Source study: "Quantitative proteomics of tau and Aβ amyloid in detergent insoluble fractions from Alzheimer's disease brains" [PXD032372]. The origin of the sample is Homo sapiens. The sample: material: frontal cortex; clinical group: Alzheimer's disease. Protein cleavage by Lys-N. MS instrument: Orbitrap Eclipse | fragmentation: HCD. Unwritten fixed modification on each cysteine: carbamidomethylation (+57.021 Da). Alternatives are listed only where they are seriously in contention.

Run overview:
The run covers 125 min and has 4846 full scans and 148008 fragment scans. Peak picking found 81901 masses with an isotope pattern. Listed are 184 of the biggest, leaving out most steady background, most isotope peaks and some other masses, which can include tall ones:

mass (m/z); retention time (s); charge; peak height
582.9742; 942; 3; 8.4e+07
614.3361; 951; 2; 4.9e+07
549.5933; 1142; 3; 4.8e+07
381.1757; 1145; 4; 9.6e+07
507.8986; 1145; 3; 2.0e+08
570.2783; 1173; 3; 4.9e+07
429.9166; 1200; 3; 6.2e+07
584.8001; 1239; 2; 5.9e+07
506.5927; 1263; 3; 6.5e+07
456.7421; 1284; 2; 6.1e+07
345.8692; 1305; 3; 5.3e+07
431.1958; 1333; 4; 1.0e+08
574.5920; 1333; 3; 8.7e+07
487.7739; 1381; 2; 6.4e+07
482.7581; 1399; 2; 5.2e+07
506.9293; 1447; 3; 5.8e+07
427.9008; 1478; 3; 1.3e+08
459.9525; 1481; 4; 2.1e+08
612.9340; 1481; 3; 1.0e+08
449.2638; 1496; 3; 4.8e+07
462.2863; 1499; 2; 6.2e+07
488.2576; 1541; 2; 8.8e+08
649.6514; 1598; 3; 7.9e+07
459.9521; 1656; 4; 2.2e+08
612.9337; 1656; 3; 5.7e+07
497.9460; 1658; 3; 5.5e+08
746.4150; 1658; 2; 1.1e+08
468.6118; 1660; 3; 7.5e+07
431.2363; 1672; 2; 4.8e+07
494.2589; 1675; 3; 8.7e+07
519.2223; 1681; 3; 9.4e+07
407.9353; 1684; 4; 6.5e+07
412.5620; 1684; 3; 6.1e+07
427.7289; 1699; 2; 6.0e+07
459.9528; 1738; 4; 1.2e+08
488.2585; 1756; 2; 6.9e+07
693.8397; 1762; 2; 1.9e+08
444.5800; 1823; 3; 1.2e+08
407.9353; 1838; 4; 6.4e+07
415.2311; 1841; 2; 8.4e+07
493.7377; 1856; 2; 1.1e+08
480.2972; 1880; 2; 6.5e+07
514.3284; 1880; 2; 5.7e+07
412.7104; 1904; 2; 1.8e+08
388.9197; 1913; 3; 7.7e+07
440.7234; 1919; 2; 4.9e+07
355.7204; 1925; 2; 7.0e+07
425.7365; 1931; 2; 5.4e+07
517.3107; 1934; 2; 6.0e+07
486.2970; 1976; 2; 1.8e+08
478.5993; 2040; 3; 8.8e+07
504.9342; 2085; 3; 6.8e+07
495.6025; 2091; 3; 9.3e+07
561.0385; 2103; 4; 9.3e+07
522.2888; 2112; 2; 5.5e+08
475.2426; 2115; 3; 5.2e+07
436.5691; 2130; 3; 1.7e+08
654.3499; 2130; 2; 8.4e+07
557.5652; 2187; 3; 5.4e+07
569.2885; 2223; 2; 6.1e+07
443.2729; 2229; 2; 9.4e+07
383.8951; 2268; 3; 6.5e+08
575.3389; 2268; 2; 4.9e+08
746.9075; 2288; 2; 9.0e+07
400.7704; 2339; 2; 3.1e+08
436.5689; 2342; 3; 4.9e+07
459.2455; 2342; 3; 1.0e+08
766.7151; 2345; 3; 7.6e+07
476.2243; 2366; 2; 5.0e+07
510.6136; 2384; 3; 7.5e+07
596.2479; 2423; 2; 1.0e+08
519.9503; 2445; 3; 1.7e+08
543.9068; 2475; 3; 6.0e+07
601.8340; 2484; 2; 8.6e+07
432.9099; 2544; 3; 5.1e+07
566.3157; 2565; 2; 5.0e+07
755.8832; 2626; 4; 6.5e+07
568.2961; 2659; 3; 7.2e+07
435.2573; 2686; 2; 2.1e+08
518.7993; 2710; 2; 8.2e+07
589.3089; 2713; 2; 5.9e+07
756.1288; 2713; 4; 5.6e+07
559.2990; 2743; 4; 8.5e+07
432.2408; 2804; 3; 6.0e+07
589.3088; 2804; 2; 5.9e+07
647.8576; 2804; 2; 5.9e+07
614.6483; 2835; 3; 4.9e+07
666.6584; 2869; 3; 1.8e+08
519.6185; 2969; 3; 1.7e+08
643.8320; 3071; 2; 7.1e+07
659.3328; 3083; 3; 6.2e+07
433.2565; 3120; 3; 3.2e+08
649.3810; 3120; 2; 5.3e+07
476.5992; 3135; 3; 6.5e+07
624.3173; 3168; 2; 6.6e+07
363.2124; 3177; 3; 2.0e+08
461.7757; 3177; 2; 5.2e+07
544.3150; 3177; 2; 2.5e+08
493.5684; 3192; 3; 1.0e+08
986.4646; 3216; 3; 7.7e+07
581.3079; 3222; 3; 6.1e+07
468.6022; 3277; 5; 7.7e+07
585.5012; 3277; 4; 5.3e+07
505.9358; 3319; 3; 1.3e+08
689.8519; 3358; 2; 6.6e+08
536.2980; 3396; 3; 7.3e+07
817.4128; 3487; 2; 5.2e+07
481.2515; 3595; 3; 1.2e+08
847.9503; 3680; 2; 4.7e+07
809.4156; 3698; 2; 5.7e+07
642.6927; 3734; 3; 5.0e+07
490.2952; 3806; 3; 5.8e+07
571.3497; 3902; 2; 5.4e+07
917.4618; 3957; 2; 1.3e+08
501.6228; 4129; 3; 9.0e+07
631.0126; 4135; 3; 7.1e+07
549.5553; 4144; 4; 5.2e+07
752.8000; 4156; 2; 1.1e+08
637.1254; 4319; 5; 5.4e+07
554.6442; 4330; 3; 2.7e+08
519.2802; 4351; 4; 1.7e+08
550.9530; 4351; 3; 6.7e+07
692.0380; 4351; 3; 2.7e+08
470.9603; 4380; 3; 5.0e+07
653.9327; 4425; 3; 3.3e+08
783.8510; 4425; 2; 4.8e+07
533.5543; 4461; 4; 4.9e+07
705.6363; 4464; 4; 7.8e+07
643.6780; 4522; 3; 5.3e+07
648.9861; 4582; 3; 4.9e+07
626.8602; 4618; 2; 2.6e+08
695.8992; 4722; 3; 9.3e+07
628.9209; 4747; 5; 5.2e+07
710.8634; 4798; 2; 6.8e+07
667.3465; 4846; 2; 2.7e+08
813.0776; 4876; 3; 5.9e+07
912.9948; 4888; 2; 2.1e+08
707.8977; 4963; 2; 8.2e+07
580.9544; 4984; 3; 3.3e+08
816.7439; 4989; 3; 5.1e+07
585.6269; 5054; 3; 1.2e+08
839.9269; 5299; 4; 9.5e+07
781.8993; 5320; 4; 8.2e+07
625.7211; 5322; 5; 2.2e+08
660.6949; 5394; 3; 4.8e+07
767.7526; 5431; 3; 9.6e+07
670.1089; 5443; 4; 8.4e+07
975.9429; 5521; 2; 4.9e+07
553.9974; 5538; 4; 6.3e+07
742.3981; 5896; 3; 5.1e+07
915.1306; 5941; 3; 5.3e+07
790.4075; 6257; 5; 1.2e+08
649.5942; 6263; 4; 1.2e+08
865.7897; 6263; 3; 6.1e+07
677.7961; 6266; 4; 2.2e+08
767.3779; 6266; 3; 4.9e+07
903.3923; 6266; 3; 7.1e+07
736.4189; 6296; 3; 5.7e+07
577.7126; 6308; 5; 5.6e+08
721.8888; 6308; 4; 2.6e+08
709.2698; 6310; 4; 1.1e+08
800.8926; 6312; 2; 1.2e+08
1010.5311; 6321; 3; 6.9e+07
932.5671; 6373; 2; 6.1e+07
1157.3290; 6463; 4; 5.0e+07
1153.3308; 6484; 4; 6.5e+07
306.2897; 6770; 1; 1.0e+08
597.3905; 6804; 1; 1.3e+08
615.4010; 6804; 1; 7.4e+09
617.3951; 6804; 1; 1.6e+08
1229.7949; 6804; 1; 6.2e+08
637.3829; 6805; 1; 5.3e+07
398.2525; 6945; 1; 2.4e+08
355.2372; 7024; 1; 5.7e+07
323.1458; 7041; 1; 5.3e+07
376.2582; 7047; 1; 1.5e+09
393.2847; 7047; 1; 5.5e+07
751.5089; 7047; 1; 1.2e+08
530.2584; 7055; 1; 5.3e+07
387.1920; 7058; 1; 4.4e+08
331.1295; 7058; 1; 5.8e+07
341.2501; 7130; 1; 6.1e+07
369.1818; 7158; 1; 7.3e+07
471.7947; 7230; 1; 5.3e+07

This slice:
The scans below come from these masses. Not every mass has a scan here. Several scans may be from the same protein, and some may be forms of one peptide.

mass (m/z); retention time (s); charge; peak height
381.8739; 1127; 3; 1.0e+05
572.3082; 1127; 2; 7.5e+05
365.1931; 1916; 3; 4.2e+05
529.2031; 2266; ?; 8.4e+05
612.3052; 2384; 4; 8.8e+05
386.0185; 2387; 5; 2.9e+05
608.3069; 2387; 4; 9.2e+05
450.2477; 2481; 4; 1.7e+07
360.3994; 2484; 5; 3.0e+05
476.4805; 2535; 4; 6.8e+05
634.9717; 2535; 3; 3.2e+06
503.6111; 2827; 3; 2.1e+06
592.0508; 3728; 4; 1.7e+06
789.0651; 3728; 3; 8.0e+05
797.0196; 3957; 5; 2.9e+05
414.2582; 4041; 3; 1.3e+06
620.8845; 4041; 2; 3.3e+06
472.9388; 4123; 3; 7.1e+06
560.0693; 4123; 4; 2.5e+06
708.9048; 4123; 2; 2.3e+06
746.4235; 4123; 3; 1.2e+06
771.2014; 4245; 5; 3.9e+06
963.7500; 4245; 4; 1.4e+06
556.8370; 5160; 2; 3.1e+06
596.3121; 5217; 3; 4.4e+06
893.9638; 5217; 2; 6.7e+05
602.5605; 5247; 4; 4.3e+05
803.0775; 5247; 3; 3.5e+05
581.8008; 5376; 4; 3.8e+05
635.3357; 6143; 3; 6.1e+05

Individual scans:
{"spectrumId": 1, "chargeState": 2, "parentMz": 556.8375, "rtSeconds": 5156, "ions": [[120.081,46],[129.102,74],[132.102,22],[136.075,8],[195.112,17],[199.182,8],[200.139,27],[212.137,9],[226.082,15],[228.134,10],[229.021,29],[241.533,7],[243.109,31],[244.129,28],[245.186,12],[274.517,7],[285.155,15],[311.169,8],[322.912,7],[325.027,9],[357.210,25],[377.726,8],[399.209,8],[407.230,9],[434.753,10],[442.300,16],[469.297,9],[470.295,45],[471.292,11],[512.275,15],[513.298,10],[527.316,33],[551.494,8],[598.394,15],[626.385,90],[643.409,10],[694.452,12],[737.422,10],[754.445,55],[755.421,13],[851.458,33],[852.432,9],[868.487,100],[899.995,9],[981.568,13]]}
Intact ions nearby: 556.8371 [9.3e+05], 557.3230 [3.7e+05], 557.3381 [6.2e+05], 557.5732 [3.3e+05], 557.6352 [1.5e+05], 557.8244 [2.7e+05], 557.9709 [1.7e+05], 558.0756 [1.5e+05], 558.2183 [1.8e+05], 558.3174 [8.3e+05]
Potential peptides:
  KDLIGVQNLL: 0.99
Peak annotations:
mz,ion
132.102,y1
200.139,internal-VQ-CO
228.134,internal-VQ
243.109,internal-QN
244.129,b2
245.186,y2
285.155,internal-GVQ
357.210,b3
377.726,b7 2+
434.753,b8 2+
442.300,a4
470.295,b4
527.316,b5
598.394,a6
626.385,b6
737.422,b7-NH3
754.445,b7
851.458,b8-NH3
868.487,b8
981.568,b9

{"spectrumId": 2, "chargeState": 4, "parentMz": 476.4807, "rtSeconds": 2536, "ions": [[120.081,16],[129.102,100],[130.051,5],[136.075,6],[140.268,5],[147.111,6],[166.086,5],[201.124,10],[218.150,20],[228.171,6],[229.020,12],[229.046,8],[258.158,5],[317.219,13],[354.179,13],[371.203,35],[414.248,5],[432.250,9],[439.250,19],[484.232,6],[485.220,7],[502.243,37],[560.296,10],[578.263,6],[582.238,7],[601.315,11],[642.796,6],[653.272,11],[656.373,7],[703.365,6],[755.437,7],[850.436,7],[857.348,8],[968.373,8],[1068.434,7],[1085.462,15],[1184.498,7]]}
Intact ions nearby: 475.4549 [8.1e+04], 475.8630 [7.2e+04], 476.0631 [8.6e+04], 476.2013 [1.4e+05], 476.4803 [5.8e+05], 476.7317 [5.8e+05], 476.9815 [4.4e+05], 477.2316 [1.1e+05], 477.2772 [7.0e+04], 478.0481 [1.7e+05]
Potential peptides:
  KGNAMVEEGHFAAEDVKA: 0.90
Peak annotations:
mz,ion
120.081,F immonium
201.124,y2-NH3
218.150,y2
228.171,internal-VK
317.219,y3
354.179,b4-NH3
371.203,b4
432.250,y4
484.232,b5-H2O
485.220,b5-NH3
502.243,b5
601.315,b6
642.796,y12-H2O 2+
703.365,y7
850.436,y8

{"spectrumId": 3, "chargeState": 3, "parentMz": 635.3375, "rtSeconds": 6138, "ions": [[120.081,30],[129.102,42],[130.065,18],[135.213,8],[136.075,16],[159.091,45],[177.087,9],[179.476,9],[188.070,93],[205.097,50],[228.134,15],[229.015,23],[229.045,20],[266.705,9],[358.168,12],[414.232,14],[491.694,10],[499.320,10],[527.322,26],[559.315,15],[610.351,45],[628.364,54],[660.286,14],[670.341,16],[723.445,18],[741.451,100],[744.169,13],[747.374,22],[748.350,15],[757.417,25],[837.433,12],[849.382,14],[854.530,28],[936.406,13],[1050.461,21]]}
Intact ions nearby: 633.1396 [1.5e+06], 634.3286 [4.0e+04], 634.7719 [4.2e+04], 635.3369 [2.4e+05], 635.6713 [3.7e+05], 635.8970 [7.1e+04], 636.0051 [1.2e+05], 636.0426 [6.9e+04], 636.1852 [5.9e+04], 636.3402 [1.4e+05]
Potential peptides:
  KGDILTLLNSTNKDWW: 0.99
Peak annotations:
mz,ion
159.091,W immonium
205.097,y1
228.134,internal-LN
358.168,internal-NKD
414.232,b4
499.320,a5
527.322,b5
610.351,b6-H2O
628.364,b6
723.445,b7-H2O
741.451,b7
748.350,y5
757.417,b14 2+
849.382,y6
854.530,b8
936.406,y7
1050.461,y8

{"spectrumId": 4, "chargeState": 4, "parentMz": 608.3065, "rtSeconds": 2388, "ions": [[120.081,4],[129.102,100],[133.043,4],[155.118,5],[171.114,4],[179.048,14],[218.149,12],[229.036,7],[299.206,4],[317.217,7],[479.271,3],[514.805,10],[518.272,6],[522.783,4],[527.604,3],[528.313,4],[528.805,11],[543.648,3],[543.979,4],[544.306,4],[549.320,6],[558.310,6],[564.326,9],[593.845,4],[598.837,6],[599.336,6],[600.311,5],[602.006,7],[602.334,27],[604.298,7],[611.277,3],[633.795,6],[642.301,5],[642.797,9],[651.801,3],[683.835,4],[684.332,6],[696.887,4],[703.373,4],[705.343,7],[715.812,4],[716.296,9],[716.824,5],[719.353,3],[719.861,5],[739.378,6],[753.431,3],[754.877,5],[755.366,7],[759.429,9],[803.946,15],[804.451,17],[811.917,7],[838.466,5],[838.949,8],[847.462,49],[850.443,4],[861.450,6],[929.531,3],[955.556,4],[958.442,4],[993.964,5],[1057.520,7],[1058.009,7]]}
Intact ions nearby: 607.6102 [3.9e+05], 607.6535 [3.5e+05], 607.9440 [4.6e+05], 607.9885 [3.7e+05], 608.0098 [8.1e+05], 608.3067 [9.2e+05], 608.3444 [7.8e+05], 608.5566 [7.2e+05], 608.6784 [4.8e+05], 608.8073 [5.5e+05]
Against scan 2, the neutral mass is about 527.30 Da heavier. Recurring here: scan 2's y2, y3, y7 and y8.
Potential peptides:
  KAVTQKGNAMVEEGHFAAEDVKA: 0.90
Peak annotations:
mz,ion
120.081,F immonium
218.149,y2
299.206,b3
317.217,y3
527.604,b15 3+
528.313,b5
600.311,b17 3+
642.797,y12-H2O 2+
651.801,y12 2+
703.373,y7
705.343,b20 3+
850.443,y8
1057.520,b20 2+
1058.009,y20-NH3 2+

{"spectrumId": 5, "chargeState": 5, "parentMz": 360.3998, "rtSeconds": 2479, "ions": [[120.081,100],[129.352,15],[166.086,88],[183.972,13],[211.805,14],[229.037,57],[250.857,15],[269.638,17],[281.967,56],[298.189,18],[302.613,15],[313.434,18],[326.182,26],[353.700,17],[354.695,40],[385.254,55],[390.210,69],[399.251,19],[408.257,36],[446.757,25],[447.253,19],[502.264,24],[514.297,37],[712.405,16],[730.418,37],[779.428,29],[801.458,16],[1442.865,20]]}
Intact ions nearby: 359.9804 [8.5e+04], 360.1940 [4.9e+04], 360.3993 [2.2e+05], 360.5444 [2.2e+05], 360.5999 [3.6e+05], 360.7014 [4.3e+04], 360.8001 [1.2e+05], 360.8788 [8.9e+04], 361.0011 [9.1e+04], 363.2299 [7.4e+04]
Potential peptides:
  KHQALQAEIAGHEPRI: 0.90
Peak annotations:
mz,ion
326.182,y5 2+
353.700,b6 2+
354.695,y6 2+
385.254,y3
390.210,y7 2+
446.757,y8 2+
447.253,b4-H2O
502.264,y9-H2O 2+
514.297,y4
779.428,y7

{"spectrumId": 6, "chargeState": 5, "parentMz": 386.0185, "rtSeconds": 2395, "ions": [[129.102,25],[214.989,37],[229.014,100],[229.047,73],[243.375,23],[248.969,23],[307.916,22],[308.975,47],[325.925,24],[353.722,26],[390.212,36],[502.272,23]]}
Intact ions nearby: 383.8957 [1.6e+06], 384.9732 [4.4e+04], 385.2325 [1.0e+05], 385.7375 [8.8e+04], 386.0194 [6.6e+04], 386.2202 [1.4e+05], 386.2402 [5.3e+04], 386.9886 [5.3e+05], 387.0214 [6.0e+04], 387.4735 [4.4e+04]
Potential peptides:
  KKHQALQAEIAGHEPRI: 0.60
  none of these: 0.40
Peak annotations:
mz,ion
129.102,b2 2+
353.722,b6 2+
390.212,y7 2+
502.272,y9-H2O 2+

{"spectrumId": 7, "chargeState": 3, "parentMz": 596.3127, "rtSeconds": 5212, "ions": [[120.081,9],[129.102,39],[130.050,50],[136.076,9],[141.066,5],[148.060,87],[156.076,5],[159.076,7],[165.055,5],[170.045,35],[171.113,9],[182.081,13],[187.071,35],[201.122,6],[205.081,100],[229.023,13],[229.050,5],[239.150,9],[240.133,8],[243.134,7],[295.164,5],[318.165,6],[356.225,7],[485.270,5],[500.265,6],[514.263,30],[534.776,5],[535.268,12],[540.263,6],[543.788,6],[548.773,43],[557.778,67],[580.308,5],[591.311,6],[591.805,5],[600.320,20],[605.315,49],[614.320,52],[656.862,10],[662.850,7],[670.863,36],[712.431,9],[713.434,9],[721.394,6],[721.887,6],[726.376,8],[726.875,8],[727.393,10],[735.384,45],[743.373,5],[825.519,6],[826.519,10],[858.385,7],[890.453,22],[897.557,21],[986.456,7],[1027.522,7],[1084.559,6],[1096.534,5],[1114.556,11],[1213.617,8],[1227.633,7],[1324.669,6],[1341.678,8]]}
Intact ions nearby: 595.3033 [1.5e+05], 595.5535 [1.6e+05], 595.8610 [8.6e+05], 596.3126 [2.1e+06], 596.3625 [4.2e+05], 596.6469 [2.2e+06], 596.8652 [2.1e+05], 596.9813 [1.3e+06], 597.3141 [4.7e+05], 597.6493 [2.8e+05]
Potential peptides:
  KQVEELYHSLLELGE: 0.99
Peak annotations:
mz,ion
120.081,b2-H2O 2+
130.050,y1-H2O
136.076,Y immonium
148.060,y1
171.113,internal-LG
187.071,y2-H2O
201.122,internal-SL
205.081,y2
239.150,b2-H2O
240.133,b2-NH3
243.134,internal-EL
318.165,y3
356.225,b3
485.270,b4
514.263,b8 2+
548.773,b9-H2O 2+
557.778,b9 2+
605.315,b10-H2O 2+
670.863,b11 2+
726.376,b12-H2O 2+
726.875,b12-NH3 2+
727.393,b6
735.384,b12 2+
890.453,b7
1027.522,b8
1096.534,b9-H2O
1114.556,b9
1227.633,b10

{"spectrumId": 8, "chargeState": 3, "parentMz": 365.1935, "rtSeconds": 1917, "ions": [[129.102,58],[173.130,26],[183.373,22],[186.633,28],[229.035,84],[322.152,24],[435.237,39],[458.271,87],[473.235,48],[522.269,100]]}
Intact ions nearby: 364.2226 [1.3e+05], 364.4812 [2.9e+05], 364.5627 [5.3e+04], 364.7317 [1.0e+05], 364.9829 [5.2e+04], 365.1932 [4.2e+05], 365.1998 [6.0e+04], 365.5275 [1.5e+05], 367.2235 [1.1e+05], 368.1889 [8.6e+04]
Potential peptides:
  KEAGSVSLRM[Oxidation]: 0.90
Peak annotations:
mz,ion
322.152,y2
435.237,y3
458.271,y4-CH4SO
473.235,b5
522.269,y4

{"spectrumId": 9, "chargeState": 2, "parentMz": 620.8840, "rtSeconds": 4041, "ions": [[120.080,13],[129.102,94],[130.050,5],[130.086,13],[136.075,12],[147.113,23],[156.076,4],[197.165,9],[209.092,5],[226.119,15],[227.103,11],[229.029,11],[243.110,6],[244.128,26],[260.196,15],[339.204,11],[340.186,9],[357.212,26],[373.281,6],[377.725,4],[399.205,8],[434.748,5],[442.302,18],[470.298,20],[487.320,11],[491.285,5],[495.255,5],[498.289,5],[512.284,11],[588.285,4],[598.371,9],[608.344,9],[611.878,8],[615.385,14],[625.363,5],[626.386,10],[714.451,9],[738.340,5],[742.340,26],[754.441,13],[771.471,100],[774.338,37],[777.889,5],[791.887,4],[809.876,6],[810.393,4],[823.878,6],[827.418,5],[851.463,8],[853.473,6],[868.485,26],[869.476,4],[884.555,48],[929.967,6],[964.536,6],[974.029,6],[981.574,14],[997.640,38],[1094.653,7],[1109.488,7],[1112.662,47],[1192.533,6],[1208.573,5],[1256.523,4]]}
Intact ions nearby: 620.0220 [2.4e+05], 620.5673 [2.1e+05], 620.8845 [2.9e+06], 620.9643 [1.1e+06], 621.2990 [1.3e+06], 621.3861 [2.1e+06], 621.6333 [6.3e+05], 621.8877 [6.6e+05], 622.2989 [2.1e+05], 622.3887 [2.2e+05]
Against scan 1, the neutral mass is about 128.09 Da heavier. Recurring here: scan 1's b3, b4, b6, b7, b7 2+, b8, b8 2+ and b9. Shifted by that mass: that scan's y1 to 260.196 (y2 here), y2 to 373.281 (y3 here).
Potential peptides:
  KDLIGVQNLLK: 0.99
Peak annotations:
mz,ion
129.102,y1-H2O
130.086,y1-NH3
147.113,y1
226.119,b2-H2O
227.103,b2-NH3
243.110,internal-QN
244.128,b2
260.196,y2
339.204,b3-H2O
340.186,b3-NH3
357.212,b3
373.281,y3
377.725,b7 2+
434.748,b8 2+
442.302,a4
470.298,b4
487.320,y4
491.285,b9 2+
611.878,precursor-H2O 2+
615.385,y5
626.386,b6
714.451,y6
754.441,b7
771.471,y7
851.463,b8-NH3
868.485,b8
884.555,y8
964.536,b9-NH3
981.574,b9
997.640,y9
1094.653,b10
1112.662,y10

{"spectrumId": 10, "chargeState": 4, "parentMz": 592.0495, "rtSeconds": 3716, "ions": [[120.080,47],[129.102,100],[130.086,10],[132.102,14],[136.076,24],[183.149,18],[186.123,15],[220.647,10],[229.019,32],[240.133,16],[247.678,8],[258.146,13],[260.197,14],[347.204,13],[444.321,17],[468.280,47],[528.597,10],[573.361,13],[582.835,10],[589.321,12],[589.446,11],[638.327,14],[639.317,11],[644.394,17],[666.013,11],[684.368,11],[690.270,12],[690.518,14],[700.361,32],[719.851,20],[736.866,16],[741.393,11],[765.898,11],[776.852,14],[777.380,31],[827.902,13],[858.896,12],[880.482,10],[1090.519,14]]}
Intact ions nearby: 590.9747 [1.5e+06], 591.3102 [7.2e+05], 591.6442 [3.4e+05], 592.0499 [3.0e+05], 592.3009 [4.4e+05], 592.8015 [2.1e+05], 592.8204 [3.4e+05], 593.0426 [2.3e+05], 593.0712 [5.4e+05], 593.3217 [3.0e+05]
Potential peptides:
  KEPIVGSTDYGKDEDSAEALLK: 0.90
Peak annotations:
mz,ion
129.102,y1-H2O
130.086,y1-NH3
136.076,Y immonium
240.133,b2-H2O
258.146,b2
260.197,y2
347.204,b7-H2O 2+
444.321,y4
468.280,b4
573.361,y5
638.327,b12 2+
644.394,y6
719.851,y13 2+
777.380,y14 2+
827.902,y15 2+
1090.519,y10

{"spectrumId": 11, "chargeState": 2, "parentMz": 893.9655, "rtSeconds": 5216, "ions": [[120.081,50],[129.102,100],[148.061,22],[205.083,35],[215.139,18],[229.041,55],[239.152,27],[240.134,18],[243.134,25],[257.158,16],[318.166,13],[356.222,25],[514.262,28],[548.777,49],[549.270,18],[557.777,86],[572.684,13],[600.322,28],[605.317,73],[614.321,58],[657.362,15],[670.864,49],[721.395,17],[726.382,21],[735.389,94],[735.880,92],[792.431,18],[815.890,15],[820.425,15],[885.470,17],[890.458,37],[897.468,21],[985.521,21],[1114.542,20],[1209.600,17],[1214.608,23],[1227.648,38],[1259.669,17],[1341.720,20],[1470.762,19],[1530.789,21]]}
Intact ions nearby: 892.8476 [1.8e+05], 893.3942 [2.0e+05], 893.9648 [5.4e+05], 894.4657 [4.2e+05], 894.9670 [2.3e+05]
The same neutral mass as scan 7, in a different charge state and at about the same time. Recurring here: scan 7's b9, b9 2+, b10, b11 2+, b12 2+, y1, y2 and y3.
Potential peptides:
  KQVEELYHSLLELGE: 0.99
Peak annotations:
mz,ion
148.061,y1
205.083,y2
215.139,internal-EL-CO
239.152,b2-H2O
240.134,b2-NH3
243.134,internal-EL
257.158,b2
318.166,y3
356.222,b3
514.262,b8 2+
548.777,b9-H2O 2+
549.270,b9-NH3 2+
557.777,b9 2+
605.317,b10-H2O 2+
614.321,b5
670.864,b11 2+
726.382,b12-H2O 2+
735.389,b12 2+
820.425,b14 2+
890.458,b7
897.468,y8
1114.542,b9
1227.648,b10
1530.789,y13

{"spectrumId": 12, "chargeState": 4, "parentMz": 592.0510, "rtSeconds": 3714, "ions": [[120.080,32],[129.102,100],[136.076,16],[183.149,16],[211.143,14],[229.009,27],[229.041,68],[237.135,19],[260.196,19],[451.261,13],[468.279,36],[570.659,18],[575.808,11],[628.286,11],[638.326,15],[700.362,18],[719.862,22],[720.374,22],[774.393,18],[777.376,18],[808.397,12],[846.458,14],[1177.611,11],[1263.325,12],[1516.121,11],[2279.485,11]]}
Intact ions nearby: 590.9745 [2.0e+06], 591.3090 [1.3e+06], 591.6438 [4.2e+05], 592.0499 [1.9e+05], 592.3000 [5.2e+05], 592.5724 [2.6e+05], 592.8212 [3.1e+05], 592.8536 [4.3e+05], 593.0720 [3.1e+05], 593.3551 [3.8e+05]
Same precursor as scan 10 and at about the same time. Recurring here: scan 10's b4, b12 2+, y2, y13 2+ and y14 2+.
Potential peptides:
  KEPIVGSTDYGKDEDSAEALLK: 0.90
Peak annotations:
mz,ion
129.102,y1-H2O
136.076,Y immonium
260.196,y2
451.261,b4-NH3
468.279,b4
638.326,b12 2+
719.862,y13 2+
777.376,y14 2+
846.458,y8

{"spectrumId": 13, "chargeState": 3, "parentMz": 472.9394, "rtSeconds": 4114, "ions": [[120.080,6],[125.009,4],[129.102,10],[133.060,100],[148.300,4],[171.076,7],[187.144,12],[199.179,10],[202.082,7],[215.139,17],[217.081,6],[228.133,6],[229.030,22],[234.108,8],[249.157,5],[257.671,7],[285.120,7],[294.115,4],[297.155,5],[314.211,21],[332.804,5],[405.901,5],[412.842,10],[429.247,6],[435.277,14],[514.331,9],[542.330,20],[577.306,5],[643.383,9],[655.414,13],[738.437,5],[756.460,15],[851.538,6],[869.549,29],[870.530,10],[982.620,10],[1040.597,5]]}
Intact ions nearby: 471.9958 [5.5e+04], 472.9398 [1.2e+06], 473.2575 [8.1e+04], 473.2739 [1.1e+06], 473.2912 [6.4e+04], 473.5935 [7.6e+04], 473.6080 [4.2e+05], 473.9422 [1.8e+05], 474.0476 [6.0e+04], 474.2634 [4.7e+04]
Potential peptides:
  KKGDILTLLNSTN: 0.99
Peak annotations:
mz,ion
129.102,b2 2+
133.060,y1
187.144,internal-LT-CO
202.082,internal-NS
215.139,internal-LT
217.081,y2-NH3
228.133,internal-LN
234.108,y2
429.247,b4
435.277,b8 2+
514.331,a5
542.330,b5
655.414,b6
756.460,b7
851.538,b8-H2O
869.549,b8
982.620,b9

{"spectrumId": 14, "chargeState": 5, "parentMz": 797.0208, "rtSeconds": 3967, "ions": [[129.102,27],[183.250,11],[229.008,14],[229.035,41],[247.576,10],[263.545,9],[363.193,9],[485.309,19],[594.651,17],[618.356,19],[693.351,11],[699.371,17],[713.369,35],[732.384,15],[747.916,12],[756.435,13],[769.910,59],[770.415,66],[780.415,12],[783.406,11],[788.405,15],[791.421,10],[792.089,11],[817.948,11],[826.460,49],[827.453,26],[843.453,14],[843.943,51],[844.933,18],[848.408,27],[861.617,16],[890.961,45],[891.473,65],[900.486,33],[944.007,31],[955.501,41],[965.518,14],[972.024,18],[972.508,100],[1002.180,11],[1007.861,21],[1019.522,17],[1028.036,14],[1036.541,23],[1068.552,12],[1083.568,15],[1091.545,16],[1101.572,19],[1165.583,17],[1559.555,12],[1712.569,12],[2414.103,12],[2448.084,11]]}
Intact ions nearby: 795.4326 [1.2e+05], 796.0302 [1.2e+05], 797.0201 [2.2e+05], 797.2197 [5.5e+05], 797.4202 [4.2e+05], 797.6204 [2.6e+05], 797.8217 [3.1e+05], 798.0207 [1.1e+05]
Potential peptides:
  KKLDPAQSASRENLLEEQGSIALRQEQIDN[Deamidated]QTRIT: 0.85
  none of these: 0.15
Peak annotations:
mz,ion
129.102,b2 2+
485.309,b4
618.356,y5
713.369,b13 2+
769.910,b14 2+
770.415,b14 2+ 13C
817.948,b15-NH3 2+
826.460,b15 2+
843.943,y14 2+
848.408,y7
891.473,y15-H2O 2+
900.486,y15 2+
944.007,y16 2+
955.501,b17 2+
972.508,y17 2+
1019.522,b18 2+
1028.036,y18-NH3 2+
1036.541,y18 2+
1083.568,b29 3+
1091.545,b20 2+
1165.583,y20 2+

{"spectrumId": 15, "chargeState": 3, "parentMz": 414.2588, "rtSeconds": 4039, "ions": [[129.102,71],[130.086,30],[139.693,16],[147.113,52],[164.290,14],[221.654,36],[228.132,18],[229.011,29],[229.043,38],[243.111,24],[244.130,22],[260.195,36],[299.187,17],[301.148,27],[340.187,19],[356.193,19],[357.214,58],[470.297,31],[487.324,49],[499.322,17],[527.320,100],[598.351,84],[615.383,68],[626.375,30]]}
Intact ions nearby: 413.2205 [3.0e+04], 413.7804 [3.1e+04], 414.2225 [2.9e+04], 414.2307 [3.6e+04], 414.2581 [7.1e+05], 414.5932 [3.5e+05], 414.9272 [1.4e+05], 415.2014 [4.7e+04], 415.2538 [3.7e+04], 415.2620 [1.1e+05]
The same neutral mass as scan 9, at another charge and at about the same time. Shared peaks include that scan's b2, b3, b4, y1, y2, y4 and y5.
Potential peptides:
  KDLIGVQNLLK: 0.99
Peak annotations:
mz,ion
129.102,y1-H2O
130.086,y1-NH3
147.113,y1
228.132,internal-VQ
243.111,internal-QN
244.130,b2
260.195,y2
340.187,b3-NH3
356.193,internal-QNL
357.214,b3
470.297,b4
487.324,y4
499.322,y9 2+
527.320,b5
598.351,y5-NH3
615.383,y5

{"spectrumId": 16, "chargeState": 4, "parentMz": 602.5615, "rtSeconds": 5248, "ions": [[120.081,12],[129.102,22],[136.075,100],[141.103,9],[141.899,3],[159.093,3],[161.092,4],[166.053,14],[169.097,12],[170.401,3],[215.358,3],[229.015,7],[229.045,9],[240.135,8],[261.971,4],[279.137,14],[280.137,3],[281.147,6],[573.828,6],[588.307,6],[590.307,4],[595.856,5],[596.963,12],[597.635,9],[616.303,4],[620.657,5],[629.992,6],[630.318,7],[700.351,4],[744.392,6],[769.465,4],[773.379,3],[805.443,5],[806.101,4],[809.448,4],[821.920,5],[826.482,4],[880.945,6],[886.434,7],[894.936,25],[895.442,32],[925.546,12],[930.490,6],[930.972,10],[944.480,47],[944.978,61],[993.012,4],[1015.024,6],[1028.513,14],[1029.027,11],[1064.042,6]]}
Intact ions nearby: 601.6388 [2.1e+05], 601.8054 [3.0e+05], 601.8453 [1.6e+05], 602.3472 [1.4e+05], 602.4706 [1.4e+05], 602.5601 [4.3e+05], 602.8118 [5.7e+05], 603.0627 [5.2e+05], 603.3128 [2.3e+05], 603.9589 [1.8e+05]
Potential peptides:
  KDWWKVEVNDRQGFVPAAYV: 0.90
Peak annotations:
mz,ion
120.081,F immonium
136.075,Y immonium
141.103,internal-PA-CO
159.093,W immonium
169.097,internal-PA
240.135,internal-PAA
281.147,y2
596.963,b14 3+
629.992,b15 3+
744.392,b5
886.434,b14-NH3 2+
894.936,b14 2+
895.442,b14 2+ 13C
944.480,b15 2+
944.978,b15 2+ 13C
993.012,b16 2+
1028.513,b17 2+
1064.042,b18 2+

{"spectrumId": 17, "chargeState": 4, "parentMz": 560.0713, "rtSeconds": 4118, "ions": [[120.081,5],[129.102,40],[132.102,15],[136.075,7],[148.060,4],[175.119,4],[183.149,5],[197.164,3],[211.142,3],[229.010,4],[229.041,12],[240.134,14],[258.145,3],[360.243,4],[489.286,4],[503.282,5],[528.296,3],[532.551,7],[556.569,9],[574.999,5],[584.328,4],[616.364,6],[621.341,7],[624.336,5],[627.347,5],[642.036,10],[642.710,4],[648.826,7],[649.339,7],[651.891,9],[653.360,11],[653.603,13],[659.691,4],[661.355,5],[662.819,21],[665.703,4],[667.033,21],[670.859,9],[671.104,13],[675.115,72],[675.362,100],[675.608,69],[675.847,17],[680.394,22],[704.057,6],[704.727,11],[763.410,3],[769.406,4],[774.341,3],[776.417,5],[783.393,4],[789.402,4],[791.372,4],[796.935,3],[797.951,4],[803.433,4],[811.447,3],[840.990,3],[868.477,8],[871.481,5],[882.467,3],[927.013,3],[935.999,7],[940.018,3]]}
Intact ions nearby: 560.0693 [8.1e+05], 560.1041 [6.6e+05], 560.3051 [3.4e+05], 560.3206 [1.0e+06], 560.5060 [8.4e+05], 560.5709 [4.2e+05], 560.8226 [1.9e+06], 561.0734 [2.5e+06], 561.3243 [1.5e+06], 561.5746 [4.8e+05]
Potential peptides:
  KEPIAASTNRGKDLIGVQNLL: 0.90
Peak annotations:
mz,ion
132.102,y1
240.134,b2-H2O
258.145,b2
584.328,b17 3+
627.347,b12 2+
675.847,b13-H2O 2+
797.951,b15 2+
840.990,y16-H2O 2+
940.018,b18 2+

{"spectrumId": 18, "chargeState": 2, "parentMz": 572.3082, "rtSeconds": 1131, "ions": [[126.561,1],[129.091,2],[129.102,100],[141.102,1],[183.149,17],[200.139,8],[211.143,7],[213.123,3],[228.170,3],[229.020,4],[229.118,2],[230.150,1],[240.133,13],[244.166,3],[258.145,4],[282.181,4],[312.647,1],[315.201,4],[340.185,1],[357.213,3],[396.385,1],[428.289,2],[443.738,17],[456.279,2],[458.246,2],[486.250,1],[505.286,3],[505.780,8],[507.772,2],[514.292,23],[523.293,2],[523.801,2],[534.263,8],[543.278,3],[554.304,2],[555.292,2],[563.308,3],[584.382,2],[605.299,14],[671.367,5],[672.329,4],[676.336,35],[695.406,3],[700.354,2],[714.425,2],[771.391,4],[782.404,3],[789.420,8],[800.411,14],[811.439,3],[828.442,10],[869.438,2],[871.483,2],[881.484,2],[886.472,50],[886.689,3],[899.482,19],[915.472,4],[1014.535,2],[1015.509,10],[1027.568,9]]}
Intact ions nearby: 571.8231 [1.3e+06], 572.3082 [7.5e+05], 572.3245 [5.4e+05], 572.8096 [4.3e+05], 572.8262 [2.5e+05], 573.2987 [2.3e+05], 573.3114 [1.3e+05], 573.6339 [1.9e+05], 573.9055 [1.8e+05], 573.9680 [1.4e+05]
Potential peptides:
  KEPIAASTNRG: 0.99
Peak annotations:
mz,ion
230.150,a2
240.133,b2-H2O
258.145,b2
282.181,internal-PIA
340.185,internal-EPI
443.738,y9 2+
534.263,y5
563.308,precursor-H2O 2+
605.299,y6
676.336,y7
789.420,y8
886.472,y9
1015.509,y10
Likely co-fragmented peptide: KVEVKEDAKP (2+, m/z 571.82): b2 228.170, y2 244.166, y3 315.201, b3 357.213, b4 456.279, b7 828.442, b8 899.482, y8 915.472

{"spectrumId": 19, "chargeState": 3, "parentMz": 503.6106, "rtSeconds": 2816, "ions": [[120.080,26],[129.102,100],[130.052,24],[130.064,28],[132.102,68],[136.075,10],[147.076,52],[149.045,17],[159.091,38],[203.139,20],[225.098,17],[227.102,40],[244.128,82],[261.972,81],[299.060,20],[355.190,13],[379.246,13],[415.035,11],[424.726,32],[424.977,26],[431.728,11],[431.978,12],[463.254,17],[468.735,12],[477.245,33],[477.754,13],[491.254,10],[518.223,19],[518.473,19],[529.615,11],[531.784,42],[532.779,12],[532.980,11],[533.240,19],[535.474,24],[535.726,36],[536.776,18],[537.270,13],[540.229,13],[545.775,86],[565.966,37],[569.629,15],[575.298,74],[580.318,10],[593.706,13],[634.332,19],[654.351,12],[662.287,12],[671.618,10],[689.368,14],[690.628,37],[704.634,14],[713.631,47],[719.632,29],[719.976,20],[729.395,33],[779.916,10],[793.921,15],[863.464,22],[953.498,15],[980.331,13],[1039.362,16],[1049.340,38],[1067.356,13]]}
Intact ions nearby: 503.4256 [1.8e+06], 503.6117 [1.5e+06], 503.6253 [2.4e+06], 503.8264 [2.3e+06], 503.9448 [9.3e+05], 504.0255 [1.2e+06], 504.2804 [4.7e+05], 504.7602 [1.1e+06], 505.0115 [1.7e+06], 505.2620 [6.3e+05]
Potential peptides:
  KLHELNQKWEAL: 0.90
Peak annotations:
mz,ion
132.102,y1
159.091,W immonium
203.139,y2
379.246,b3
580.318,b9-H2O 2+
634.332,y10 2+
689.368,b11 2+
863.464,b7

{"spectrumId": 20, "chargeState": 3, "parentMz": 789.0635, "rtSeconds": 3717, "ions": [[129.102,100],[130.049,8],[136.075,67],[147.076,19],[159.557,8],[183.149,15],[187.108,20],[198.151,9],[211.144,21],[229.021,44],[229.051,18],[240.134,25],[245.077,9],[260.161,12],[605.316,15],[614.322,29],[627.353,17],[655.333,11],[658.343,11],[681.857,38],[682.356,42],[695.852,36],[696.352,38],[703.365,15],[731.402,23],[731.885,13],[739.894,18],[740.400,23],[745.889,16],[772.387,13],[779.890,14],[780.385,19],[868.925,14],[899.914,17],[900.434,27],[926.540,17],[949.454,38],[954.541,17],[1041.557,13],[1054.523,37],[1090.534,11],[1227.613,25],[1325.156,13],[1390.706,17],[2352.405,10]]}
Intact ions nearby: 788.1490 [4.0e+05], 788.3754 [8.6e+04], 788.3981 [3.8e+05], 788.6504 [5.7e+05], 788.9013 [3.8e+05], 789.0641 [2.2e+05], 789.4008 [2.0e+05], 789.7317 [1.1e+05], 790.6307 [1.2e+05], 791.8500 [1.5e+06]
Potential peptides:
  KEPIVGSTDYGKDEDSAEALLK: 0.60
  none of these: 0.40
Peak annotations:
mz,ion
129.102,y1-H2O
136.075,Y immonium
240.134,b2-H2O
695.852,b13 2+
696.352,b13 2+ 13C
899.914,y17 2+
949.454,y18 2+
1054.523,y20 2+
1090.534,b10
1390.706,b13

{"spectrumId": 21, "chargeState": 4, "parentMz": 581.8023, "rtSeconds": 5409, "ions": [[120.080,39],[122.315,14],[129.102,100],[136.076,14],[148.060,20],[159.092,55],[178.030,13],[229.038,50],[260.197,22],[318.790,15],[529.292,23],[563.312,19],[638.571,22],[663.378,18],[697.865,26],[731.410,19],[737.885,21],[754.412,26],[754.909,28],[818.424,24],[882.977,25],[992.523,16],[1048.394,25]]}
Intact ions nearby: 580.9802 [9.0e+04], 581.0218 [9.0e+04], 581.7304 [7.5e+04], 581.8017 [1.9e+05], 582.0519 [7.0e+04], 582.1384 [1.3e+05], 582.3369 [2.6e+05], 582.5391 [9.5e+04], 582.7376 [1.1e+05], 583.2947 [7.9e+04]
Potential peptides:
  KKFMLFREANELQQWINE: 0.90
Peak annotations:
mz,ion
120.080,F immonium
129.102,b2 2+
148.060,y1
159.092,W immonium
697.865,b11 2+
754.412,b12 2+
754.909,b12 2+ 13C

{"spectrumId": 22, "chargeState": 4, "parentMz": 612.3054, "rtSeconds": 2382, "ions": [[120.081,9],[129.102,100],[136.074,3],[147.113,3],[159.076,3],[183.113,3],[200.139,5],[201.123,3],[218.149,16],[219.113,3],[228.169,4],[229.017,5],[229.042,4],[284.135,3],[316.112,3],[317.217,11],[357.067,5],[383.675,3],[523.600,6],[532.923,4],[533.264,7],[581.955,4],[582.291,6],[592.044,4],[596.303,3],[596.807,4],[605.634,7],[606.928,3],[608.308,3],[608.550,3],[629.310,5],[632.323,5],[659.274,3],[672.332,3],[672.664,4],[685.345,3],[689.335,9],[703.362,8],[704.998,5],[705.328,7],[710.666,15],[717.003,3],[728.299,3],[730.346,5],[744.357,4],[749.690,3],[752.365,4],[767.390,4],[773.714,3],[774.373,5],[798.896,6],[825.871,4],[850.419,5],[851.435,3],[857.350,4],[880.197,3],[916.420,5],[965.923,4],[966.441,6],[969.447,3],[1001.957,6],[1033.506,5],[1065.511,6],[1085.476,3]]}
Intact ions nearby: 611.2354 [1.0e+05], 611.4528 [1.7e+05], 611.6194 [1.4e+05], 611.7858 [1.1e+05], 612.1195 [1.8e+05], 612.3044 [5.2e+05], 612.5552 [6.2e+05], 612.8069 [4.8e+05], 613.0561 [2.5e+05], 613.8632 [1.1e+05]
Compared with scan 4, the neutral mass is about 16.00 Da heavier. Shared peaks include that scan's y2, y3 and y7. Moved by the same mass, divided by the ion's charge: that scan's b15 3+ to 532.923, b17 3+ to 605.634, b20 2+ to 1065.511, b20 3+ to 710.666.
Potential peptides:
  KAVTQKGNAM[Oxidation]VEEGHFAAEDVKA: 0.90
Peak annotations:
mz,ion
120.081,F immonium
183.113,b2-NH3
200.139,b2
201.123,y2-NH3
218.149,y2
316.112,internal-EEG
317.217,y3
532.923,b15 3+
581.955,b16 3+
582.291,b16 3+ 13C
596.303,precursor-CH4SO 4+
605.634,b17 3+
629.310,b18 3+
632.323,y6
672.332,b19 3+
672.664,b19 3+ 13C
685.345,y7-H2O
703.362,y7
710.666,b20 3+
749.690,y21 3+
798.896,b15 2+
850.419,y8
1065.511,b20 2+

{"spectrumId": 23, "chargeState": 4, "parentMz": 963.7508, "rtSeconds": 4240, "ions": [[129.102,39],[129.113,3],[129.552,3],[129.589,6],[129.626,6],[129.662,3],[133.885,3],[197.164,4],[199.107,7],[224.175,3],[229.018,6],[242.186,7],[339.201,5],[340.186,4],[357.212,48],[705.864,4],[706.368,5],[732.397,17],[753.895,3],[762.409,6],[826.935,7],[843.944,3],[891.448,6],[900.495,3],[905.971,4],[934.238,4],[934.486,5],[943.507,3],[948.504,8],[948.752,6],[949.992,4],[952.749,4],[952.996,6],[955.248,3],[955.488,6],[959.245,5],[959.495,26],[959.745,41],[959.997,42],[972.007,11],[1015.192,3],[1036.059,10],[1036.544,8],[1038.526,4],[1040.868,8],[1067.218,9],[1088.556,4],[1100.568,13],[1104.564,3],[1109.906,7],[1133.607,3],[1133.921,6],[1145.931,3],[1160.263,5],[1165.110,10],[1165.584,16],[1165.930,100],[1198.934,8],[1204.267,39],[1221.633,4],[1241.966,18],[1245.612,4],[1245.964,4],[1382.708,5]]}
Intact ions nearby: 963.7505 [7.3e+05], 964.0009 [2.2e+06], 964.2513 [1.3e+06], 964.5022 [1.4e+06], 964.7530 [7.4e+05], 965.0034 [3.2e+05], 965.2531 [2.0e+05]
Potential peptides:
  KLDPAQSASRENLLEEQGSIALRQEQIDNQTRIT: 0.90
Peak annotations:
mz,ion
129.113,R immonium
224.175,b2-H2O
242.186,b2
339.201,b3-H2O
340.186,b3-NH3
357.212,b3
705.864,b13 2+
706.368,b13 2+ 13C
732.397,y6
753.895,b14-NH3 2+
762.409,b14 2+
826.935,b15 2+
891.448,b16 2+
934.486,y16-H2O 2+
943.507,y16 2+
955.488,b17 2+
959.245,precursor-H2O 4+
959.495,precursor-NH3 4+
959.745,precursor-NH3 4+ 13C
959.997,precursor-NH3 4+ 13C2
972.007,y17 2+
1036.059,y18 2+
1036.544,b10-H2O
1040.868,b28 3+
1067.218,y28 3+
1088.556,y9
1100.568,y19 2+
1109.906,y29 3+
1165.110,y20 2+
1165.584,b11-H2O
1165.930,y31 3+
1204.267,y32 3+
1221.633,y21 2+
1241.966,y33 3+
1382.708,b25 2+

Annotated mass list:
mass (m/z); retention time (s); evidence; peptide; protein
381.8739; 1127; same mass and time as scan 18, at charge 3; KEPIAASTNRG; SPTAN1
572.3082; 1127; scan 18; KEPIAASTNRG; SPTAN1
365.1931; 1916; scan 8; KEAGSVSLRM[Oxidation]; SPTAN1
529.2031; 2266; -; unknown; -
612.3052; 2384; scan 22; KAVTQKGNAM[Oxidation]VEEGHFAAEDVKA; SPTAN1
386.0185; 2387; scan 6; KKHQALQAEIAGHEPRI (uncertain); SPTAN1, if the peptide is right
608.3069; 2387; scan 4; KAVTQKGNAMVEEGHFAAEDVKA; SPTAN1
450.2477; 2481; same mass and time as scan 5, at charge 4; KHQALQAEIAGHEPRI; SPTAN1
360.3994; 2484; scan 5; KHQALQAEIAGHEPRI; SPTAN1
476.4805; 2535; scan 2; KGNAMVEEGHFAAEDVKA; SPTAN1
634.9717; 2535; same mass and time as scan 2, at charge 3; KGNAMVEEGHFAAEDVKA; SPTAN1
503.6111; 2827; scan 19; KLHELNQKWEAL; SPTAN1
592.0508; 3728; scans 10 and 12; KEPIVGSTDYGKDEDSAEALLK; SPTAN1
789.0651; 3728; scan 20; KEPIVGSTDYGKDEDSAEALLK (uncertain); SPTAN1, if the peptide is right
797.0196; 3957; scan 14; KKLDPAQSASRENLLEEQGSIALRQEQIDN[Deamidated]QTRIT; SPTAN1
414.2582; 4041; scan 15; KDLIGVQNLLK; SPTAN1
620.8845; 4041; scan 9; KDLIGVQNLLK; SPTAN1
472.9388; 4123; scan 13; KKGDILTLLNSTN; SPTAN1
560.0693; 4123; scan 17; KEPIAASTNRGKDLIGVQNLL; SPTAN1
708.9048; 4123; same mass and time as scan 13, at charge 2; KKGDILTLLNSTN; SPTAN1
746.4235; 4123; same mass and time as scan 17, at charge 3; KEPIAASTNRGKDLIGVQNLL; SPTAN1
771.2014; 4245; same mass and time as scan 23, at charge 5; KLDPAQSASRENLLEEQGSIALRQEQIDNQTRIT; SPTAN1
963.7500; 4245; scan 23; KLDPAQSASRENLLEEQGSIALRQEQIDNQTRIT; SPTAN1
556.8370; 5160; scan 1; KDLIGVQNLL; SPTAN1
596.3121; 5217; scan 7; KQVEELYHSLLELGE; SPTAN1
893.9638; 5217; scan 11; KQVEELYHSLLELGE; SPTAN1
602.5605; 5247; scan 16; KDWWKVEVNDRQGFVPAAYV; SPTAN1
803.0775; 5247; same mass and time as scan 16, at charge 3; KDWWKVEVNDRQGFVPAAYV; SPTAN1
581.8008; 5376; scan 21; KKFMLFREANELQQWINE; SPTAN1
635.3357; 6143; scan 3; KGDILTLLNSTNKDWW; SPTAN1

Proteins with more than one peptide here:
- Scans 1, 2, 3, 4, 5, 7, 8, 9, 10, 11, 12, 13, 14, 15, 16, 17, 18, 19, 21, 22 and 23: 17 peptides of Spectrin alpha chain, non-erythrocytic 1 (SPTAN1, Q13813). These scans cover residues 803-875, 909-930, 989-1081 and 1092-1109 of its 2472 residues. Scans 6 and 20 may belong here too.